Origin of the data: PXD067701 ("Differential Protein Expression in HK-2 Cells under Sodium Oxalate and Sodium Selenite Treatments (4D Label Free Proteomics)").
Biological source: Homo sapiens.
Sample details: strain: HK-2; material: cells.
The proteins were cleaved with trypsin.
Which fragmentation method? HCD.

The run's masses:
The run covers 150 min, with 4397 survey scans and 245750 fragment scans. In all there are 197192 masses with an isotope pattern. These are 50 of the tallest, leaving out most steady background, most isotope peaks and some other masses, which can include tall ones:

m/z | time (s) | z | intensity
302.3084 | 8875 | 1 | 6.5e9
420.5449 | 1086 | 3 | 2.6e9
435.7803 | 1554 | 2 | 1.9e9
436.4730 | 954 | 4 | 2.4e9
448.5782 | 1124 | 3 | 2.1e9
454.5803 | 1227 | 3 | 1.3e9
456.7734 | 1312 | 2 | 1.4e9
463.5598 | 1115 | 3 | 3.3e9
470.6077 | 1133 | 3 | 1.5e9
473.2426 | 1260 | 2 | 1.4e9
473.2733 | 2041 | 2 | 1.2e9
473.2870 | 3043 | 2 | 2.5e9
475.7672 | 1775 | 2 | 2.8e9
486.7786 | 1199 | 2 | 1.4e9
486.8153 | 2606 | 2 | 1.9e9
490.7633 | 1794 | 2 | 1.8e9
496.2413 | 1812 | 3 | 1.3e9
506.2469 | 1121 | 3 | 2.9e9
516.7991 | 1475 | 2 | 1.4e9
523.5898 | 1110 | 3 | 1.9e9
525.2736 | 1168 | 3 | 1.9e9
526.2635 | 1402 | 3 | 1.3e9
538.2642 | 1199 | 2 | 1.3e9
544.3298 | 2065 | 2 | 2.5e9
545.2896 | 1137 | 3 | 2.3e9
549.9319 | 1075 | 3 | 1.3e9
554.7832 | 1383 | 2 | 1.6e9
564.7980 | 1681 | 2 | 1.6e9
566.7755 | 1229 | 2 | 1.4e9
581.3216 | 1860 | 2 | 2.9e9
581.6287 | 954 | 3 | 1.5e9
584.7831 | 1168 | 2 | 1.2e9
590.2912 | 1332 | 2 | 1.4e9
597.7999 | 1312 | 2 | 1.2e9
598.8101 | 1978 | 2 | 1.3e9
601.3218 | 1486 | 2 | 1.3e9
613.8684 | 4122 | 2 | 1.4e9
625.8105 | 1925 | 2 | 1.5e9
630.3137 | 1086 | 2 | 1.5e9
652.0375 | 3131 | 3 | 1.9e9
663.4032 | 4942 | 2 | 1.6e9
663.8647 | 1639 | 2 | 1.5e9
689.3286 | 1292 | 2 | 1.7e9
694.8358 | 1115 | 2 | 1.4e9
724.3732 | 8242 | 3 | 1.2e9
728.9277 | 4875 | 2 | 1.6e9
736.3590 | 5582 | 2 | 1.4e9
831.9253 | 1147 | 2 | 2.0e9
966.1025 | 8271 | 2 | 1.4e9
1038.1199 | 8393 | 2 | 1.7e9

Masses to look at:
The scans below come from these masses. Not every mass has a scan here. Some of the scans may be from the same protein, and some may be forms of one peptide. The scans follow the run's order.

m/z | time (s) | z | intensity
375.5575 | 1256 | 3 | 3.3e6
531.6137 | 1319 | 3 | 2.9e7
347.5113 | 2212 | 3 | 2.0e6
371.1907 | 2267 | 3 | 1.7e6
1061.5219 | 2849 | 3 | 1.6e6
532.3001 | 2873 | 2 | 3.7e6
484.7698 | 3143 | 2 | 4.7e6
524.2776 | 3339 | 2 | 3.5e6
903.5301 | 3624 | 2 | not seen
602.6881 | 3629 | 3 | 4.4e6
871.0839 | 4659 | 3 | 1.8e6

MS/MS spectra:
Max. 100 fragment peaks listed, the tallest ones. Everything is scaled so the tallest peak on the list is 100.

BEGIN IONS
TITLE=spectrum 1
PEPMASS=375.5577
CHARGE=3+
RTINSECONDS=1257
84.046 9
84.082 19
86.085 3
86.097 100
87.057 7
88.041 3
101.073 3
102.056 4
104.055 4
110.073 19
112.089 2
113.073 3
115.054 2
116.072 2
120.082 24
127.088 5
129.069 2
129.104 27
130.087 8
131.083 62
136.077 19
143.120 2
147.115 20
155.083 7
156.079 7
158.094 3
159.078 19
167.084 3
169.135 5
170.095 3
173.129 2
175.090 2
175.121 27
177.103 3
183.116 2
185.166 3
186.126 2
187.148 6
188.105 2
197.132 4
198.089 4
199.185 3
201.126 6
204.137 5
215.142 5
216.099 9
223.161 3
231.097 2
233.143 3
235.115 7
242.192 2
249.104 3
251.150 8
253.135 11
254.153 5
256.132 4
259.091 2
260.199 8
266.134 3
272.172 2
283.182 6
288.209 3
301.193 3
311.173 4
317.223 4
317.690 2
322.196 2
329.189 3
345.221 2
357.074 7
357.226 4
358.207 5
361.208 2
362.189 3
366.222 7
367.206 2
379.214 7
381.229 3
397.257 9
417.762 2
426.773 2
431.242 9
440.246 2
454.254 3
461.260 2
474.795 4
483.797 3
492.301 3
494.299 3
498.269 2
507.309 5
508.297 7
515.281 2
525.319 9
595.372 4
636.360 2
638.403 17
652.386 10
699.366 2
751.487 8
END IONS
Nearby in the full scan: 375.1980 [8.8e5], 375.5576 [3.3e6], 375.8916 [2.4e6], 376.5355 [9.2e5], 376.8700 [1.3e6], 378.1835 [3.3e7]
Fragment matches:
y1 +K: 147.12
y2 +L: 260.20
y3 +H: 397.26
y4 +Q: 525.32
y5 +I: 638.40
y6 +L: 751.49
y7^2 +T: 426.77
y9^2 +GG: 483.80
b2 +SA: 159.08
b3 +G: 216.10
y1-H2O: 129.10
y1-NH3: 130.09
y4-H2O: 507.31
y4-NH3: 508.30
y7-H2O^2: 417.76
y9-H2O^2: 474.80
b3-H2O: 198.09
a2: 131.08
a3: 188.11
int. TL-CO: 187.15
int. TL-H2O: 197.13
int. TL: 215.14
int. HL: 251.15
int. IQH: 379.21
int. LIQH: 492.30
Q-NH3 immonium: 84.05
K-NH3 immonium: 84.08
L/I immonium: 86.10
Q immonium: 101.07
H immonium: 110.07
Match: SAGGTLIQHLK (confident, 99%)
Source protein: Acetoacetyl-CoA synthetase (AACS, Q86V21)

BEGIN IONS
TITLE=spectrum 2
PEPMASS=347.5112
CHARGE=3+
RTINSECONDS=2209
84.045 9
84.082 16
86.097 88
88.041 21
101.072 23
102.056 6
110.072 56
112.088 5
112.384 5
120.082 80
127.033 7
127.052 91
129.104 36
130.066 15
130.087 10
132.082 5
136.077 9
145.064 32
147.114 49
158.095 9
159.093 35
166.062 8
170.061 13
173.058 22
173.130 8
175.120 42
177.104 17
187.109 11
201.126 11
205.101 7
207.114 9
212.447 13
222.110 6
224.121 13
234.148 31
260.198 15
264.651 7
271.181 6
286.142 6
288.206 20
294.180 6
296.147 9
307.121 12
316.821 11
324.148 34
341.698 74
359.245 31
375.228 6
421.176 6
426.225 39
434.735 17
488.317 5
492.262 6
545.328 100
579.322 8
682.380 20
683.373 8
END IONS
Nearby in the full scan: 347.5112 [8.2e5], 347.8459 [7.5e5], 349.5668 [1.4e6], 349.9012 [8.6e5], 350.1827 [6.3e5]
Fragment matches:
y1 +R: 175.12
y2 +L: 288.21
y3 +A: 359.25
y4 +W: 545.33
y5 +H: 682.38
y5^2: 341.70
y6^2 +W: 434.74
b2 +GD: 173.06
y1-NH3: 158.10
y2-NH3: 271.18
y4-NH3^2: 264.65
y6-NH3^2: 426.23
a2: 145.06
int. WH: 324.15
L/I immonium: 86.10
D immonium: 88.04
H immonium: 110.07
R-NH3 immonium: 112.09
W immonium: 159.09
Match: GDWHWALR (confident, 99%)
Source protein: Protein spinster homolog 1 (SPNS1, Q9H2V7) (or a close relative)

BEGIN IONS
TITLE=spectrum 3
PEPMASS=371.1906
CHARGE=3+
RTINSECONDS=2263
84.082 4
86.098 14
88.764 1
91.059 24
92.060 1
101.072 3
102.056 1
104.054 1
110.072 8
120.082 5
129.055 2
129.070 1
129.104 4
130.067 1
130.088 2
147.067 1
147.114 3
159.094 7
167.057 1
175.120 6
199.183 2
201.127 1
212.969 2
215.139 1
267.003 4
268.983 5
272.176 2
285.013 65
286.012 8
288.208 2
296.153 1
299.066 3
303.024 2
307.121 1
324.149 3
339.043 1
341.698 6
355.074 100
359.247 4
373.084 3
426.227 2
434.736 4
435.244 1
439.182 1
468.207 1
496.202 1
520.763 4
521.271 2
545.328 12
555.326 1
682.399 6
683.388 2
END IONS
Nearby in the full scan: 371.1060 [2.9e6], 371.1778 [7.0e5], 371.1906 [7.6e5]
Against scan 2, the neutral mass is about 71.04 Da heavier. The peaks in common include that scan's y1, y2, y3, y4, y5^2 and y6^2.
Fragment matches:
y1 +R: 175.12
y2 +L: 288.21
y3 +A: 359.25
y4 +W: 545.33
y5 +H: 682.40
y5^2: 341.70
y6^2 +W: 434.74
y8^2 +GD: 520.76
b2 +AG: 129.07
y6-NH3^2: 426.23
a2: 101.07
int. DWH: 439.18
int. GDWH: 496.20
L/I immonium: 86.10
H immonium: 110.07
W immonium: 159.09
Match: AGDWHWALR (confident, 99%)
Source protein: Protein spinster homolog 1 (SPNS1, Q9H2V7) (or a close relative)

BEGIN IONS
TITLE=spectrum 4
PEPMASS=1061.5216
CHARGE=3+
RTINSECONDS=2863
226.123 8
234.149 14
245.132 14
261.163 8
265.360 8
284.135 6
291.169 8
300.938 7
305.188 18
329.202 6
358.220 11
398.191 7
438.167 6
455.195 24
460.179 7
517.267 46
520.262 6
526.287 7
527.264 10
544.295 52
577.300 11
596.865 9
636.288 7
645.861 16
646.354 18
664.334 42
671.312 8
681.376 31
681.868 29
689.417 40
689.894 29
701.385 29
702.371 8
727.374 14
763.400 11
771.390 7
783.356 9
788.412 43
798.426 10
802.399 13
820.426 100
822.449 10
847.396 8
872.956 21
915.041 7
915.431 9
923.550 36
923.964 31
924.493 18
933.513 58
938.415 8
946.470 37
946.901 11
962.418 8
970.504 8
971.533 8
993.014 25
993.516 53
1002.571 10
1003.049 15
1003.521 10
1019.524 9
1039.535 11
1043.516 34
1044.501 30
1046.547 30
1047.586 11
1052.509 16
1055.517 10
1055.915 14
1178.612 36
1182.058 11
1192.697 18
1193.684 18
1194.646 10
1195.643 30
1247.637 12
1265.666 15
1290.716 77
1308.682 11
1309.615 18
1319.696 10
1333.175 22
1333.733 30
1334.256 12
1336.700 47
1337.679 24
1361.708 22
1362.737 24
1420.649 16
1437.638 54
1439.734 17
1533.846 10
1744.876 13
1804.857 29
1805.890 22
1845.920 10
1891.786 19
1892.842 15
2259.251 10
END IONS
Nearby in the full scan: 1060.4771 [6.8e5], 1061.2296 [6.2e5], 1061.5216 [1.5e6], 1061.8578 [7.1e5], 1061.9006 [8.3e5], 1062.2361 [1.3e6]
Fragment matches:
y3 +SGK: 291.17
y7: 577.30
y8 +S: 664.33
y9 +V: 763.40
y10 +G: 820.43
y11 +I: 933.51
y14 +PFL: 1290.72
y14^2: 645.86
y25^2: 1247.64
b5: 460.18
b13: 1437.64
b18: 1892.84
b18^2: 946.90
b22^2: 1182.06
y10-H2O: 802.40
y15-H2O^2: 701.39
parent-H2O^3: 1055.52
Match: AGDSEQTLQNHQQPN[Deamidated]GGEPFLIGVSGGTASGK (tentative, 55%); or AGDSEQTLQN[Deamidated]HQQPNGGEPFLIGVSGGTASGK (doubtful, 15%); or AGDSEQTLQ[Deamidated]NHQQPNGGEPFLIGVSGGTASGK (doubtful, 5%); or AGDSEQTLQNHQ[Deamidated]QPNGGEPFLIGVSGGTASGK (doubtful, 5%)
Source protein: Uridine-cytidine kinase 2 (UCK2, Q9BZX2), if the peptide is right

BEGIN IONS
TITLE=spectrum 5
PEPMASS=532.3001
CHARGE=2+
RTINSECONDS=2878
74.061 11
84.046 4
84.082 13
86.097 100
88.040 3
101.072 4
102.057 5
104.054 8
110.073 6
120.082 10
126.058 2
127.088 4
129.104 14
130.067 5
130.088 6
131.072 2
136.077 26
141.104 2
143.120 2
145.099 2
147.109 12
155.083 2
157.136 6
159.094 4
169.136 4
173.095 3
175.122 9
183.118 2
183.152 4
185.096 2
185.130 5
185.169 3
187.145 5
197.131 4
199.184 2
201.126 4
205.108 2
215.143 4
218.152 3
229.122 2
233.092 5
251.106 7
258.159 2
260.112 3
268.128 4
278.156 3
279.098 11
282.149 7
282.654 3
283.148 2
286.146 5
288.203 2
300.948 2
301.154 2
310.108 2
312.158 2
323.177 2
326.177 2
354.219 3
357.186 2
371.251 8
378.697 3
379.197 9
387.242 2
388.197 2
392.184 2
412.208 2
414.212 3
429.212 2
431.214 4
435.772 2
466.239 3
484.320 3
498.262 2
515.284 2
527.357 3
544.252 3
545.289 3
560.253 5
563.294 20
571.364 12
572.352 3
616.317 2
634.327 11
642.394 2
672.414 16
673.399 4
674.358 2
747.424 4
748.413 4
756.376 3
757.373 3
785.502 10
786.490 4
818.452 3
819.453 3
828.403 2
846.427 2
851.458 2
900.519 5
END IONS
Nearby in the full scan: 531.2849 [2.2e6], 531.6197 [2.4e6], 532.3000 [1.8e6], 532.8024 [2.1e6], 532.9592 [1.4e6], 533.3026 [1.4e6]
Fragment matches:
y1 +R: 175.12
y4 +IPV: 484.32
y5 +S: 571.36
y6 +T: 672.41
y7 +L: 785.50
y8 +D: 900.52
b2 +YD: 279.10
b3 +L: 392.18
y3-NH3: 354.22
a2: 251.11
T immonium: 74.06
L/I immonium: 86.10
D immonium: 88.04
Y immonium: 136.08
Match: YDLTSIPVR (confident, 99%)
Source protein: FAS-associated factor 1 (FAF1, Q9UNN5)

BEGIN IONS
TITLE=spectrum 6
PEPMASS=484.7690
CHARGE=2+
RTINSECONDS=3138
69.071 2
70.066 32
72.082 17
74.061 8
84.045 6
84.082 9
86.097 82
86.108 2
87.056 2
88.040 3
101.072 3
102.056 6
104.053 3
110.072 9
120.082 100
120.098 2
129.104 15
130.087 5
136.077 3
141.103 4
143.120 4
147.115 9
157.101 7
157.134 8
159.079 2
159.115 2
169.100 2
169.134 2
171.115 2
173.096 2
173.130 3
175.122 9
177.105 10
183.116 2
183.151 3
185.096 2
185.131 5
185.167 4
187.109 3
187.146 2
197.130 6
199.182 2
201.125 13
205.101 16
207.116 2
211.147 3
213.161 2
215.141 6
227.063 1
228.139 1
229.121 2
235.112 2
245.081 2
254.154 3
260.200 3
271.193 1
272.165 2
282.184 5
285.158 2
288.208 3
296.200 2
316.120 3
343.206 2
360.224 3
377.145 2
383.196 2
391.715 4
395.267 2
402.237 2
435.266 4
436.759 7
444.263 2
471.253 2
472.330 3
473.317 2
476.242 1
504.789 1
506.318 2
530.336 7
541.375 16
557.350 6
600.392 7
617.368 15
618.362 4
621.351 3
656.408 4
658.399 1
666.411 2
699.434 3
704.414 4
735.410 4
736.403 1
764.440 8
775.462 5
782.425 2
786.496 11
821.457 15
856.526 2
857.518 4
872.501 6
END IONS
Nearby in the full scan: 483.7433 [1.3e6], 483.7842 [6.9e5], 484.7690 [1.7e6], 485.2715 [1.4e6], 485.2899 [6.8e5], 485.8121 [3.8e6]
Fragment matches:
y1 +K: 147.12
y3 +NV: 360.22
y4 +L: 473.32
y5 +G: 530.34
y6 +S: 617.37
y7 +F: 764.44
y8 +G: 821.46
b2 +FG: 205.10
y1-H2O: 129.10
y1-NH3: 130.09
y3-NH3: 343.21
y8-H2O^2: 402.24
a2: 177.11
int. GL-CO: 143.12
int. GL: 171.12
int. FS-CO: 207.12
int. LN: 228.14
int. FS: 235.11
int. GLN: 285.16
V immonium: 72.08
K-NH3 immonium: 84.08
L/I immonium: 86.10
N immonium: 87.06
F immonium: 120.08
Match: FGFSGLNVK (confident, 99%)
Source protein: Cytoskeleton-associated protein 5 (CKAP5, Q14008)

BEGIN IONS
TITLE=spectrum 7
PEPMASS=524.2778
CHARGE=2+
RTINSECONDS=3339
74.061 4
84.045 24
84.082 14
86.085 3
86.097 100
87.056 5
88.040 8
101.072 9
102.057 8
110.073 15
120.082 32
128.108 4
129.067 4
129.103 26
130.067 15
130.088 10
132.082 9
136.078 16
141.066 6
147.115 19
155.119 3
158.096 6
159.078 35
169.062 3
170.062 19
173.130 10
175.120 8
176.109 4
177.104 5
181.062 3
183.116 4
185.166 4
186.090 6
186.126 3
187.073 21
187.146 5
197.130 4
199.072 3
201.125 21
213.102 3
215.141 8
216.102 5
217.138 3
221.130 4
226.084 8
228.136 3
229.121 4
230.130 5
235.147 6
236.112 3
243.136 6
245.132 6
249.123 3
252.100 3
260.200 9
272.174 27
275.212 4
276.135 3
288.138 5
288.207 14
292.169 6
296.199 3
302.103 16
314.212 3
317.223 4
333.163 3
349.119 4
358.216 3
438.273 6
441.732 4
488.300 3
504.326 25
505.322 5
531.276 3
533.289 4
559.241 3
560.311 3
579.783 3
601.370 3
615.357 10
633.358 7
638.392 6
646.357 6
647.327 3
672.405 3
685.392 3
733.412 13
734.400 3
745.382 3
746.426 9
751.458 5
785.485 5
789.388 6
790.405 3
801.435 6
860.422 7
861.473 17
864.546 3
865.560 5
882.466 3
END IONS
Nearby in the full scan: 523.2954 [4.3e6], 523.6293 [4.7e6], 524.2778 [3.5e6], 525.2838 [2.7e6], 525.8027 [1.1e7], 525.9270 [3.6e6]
Fragment matches:
y1 +K: 147.12
y2 +L: 260.20
y4 +PF: 504.33
y5 +E: 633.36
y7 +DI: 861.47
b2 +DA: 187.07
b3 +D: 302.10
y1-H2O: 129.10
y1-NH3: 130.09
y5-H2O: 615.36
b2-H2O: 169.06
a1: 88.04
a2: 159.08
int. PFL: 358.22
E-H2O immonium: 84.05
K-NH3 immonium: 84.08
L/I immonium: 86.10
E immonium: 102.06
F immonium: 120.08
Match: DADIEPFLK (confident, 99%)
Source protein: Cytoskeleton-associated protein 5 (CKAP5, Q14008)

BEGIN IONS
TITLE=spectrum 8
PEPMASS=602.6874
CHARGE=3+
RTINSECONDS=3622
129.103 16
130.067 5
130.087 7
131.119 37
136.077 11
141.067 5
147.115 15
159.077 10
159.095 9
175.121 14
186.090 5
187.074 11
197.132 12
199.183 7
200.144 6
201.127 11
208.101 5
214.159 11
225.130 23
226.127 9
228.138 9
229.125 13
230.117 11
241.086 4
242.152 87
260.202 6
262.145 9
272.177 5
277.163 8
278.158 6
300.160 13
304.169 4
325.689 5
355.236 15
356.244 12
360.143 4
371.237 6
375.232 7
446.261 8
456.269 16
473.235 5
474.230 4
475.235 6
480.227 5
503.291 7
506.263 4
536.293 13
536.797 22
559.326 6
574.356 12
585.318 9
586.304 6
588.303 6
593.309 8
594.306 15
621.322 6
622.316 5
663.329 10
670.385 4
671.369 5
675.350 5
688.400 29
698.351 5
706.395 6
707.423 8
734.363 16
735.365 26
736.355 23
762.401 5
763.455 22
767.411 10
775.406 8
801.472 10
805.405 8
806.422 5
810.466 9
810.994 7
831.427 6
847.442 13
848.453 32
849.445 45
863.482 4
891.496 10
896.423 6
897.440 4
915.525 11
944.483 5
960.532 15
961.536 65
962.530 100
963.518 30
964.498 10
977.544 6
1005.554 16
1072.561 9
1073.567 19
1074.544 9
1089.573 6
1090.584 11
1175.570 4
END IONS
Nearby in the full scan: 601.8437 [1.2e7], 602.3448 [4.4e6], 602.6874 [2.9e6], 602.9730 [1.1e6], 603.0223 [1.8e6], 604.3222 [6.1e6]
Fragment matches:
y1 +K: 147.12
y2 +L: 260.20
y5 +SVQ: 574.36
y6 +N: 688.40
y7 +I: 801.47
y8 +N: 915.53
b2 +DA: 187.07
b3 +L: 300.16
b4 +R: 456.27
b5^2 +P: 277.16
b6^2 +P: 325.69
b7 +L: 763.46
b8 +Q: 891.50
b8^2: 446.26
b9 +N: 1005.55
b9^2: 503.29
y1-H2O: 129.10
y1-NH3: 130.09
y3-NH3: 371.24
y6-H2O: 670.39
y6-NH3: 671.37
b5-NH3: 536.29
a2: 159.08
Match: DALRPPLQNINSVQLK (confident, 99%)
Source protein: Cytoskeleton-associated protein 5 (CKAP5, Q14008)
Probably mixed in: IQLINNMLDK (2+), giving b2 242.15, y2 262.15, b3 355.24, y6 734.36, y7 847.44, y8 960.53

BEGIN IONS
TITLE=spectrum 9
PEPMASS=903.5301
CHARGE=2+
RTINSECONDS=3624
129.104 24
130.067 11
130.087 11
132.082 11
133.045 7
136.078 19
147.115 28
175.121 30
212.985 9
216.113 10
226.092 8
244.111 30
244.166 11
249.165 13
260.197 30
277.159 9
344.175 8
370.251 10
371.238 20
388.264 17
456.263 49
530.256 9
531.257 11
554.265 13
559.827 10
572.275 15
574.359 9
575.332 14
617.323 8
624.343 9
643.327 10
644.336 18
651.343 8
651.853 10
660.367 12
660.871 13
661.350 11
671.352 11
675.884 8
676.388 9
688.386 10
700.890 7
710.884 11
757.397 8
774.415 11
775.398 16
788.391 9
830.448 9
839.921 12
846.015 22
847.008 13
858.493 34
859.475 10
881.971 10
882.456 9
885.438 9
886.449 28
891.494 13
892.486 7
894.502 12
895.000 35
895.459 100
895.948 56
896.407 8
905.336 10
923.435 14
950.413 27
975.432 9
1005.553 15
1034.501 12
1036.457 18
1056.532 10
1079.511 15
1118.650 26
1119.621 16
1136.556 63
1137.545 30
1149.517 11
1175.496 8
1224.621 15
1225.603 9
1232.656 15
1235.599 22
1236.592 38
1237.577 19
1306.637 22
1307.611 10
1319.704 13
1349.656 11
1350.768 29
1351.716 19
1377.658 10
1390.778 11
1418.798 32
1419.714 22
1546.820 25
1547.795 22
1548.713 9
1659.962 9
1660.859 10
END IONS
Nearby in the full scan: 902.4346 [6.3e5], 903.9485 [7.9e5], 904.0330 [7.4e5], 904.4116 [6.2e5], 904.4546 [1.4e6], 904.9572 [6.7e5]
Same neutral mass as scan 8, at another charge and at about the same time. Recurring here: scan 8's b4, b8, b9, y1, y2, y5 and y6.
Fragment matches:
y1 +K: 147.12
y2 +L: 260.20
y5 +SVQ: 574.36
y6 +N: 688.39
y12: 1350.77
y12^2: 675.88
y15^2 +ALR: 846.02
b4: 456.26
b8: 891.49
b9 +N: 1005.55
b10 +I: 1118.65
b10^2: 559.83
b11 +N: 1232.66
b12 +S: 1319.70
b12^2: 660.37
b13 +V: 1418.80
b14 +Q: 1546.82
b15^2 +L: 830.45
y1-H2O: 129.10
y1-NH3: 130.09
b12-H2O^2: 651.34
b12-NH3^2: 651.85
b13-H2O^2: 700.89
a13: 1390.78
parent-H2O^2: 894.50
parent-NH3^2: 895.00
b12^2+i: 660.87
y12^2+i: 676.39
Match: DALRPPLQNINSVQLK (confident, 99%)
Source protein: Cytoskeleton-associated protein 5 (CKAP5, Q14008)

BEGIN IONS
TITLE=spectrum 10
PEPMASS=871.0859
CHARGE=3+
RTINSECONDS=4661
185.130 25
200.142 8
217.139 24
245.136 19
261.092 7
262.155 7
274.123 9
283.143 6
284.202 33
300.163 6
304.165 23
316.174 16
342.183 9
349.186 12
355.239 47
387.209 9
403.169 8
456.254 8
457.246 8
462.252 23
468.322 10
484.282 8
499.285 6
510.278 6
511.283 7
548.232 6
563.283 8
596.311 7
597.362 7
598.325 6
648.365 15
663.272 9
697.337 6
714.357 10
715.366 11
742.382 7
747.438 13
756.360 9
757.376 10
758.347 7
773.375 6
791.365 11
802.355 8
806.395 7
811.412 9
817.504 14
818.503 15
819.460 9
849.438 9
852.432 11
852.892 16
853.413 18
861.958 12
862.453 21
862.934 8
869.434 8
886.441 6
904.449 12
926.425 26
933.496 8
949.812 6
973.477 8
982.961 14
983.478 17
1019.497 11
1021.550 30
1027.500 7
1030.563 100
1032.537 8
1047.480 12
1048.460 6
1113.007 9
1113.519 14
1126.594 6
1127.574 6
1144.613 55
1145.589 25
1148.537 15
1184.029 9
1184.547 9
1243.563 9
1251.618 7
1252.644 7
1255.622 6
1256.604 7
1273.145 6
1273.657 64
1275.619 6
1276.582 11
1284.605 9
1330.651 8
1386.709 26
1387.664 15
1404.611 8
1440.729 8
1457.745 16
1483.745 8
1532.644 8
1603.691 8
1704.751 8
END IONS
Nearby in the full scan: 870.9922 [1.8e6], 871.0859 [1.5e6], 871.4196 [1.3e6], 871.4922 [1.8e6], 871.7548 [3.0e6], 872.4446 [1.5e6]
Fragment matches:
y2 +ER: 304.17
y4 +ED: 548.23
y6 +KD: 791.37
y7 +I: 904.45
y10 +QED: 1276.58
y11 +Q: 1404.61
y13 +AQ: 1603.69
y13^2: 802.36
y14 +T: 1704.75
y14^2: 852.89
y15^2 +F: 926.43
y16^2 +I: 982.96
y17^2 +E: 1047.48
y18^2 +M: 1113.01
y19^2 +A: 1148.54
y20^2 +A: 1184.03
b2 +LM: 245.14
b3 +A: 316.17
b4 +A: 387.21
y7-H2O: 886.44
a2: 217.14
int. MAA: 274.12
int. AAME: 403.17
Match: LMAAMEIFTAQQQEDIKDEDER (confident, 99%)
Source protein: FAS-associated factor 1 (FAF1, Q9UNN5)
Probably mixed in: AIVAIENPADVSVISSR (2+), giving b2 185.13, y3 349.19, b5 468.32, b6 597.36, y7 747.44, y10 1030.56

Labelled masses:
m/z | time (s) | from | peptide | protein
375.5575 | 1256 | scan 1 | SAGGTLIQHLK | AACS
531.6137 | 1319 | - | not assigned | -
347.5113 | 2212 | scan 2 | GDWHWALR | SPNS1 (or a close relative)
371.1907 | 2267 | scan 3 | AGDWHWALR | SPNS1 (or a close relative)
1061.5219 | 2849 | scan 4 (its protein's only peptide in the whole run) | AGDSEQTLQNHQQPN[Deamidated]GGEPFLIGVSGGTASGK (uncertain) | UCK2, if the peptide is right (rests on one peptide)
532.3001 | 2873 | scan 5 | YDLTSIPVR | FAF1
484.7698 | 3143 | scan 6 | FGFSGLNVK | CKAP5
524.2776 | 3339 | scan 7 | DADIEPFLK | CKAP5
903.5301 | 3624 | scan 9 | DALRPPLQNINSVQLK | CKAP5
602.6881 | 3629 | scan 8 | DALRPPLQNINSVQLK | CKAP5
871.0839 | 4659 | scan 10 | LMAAMEIFTAQQQEDIKDEDER | FAF1

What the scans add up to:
- Scans 2 and 3: 2 peptides of Protein spinster homolog 1 (SPNS1, Q9H2V7). These scans cover residues 213-221 of its 528 residues. Each could also come from a close relative.
- Scans 5 and 10: 2 peptides of FAS-associated factor 1 (FAF1, Q9UNN5). These scans cover residues 225-233 and 480-501 of its 650 residues.
- Scans 6, 7, 8 and 9: 3 peptides of Cytoskeleton-associated protein 5 (CKAP5, Q14008). These scans cover residues 197-212, 746-754 and 1862-1870 of its 2032 residues.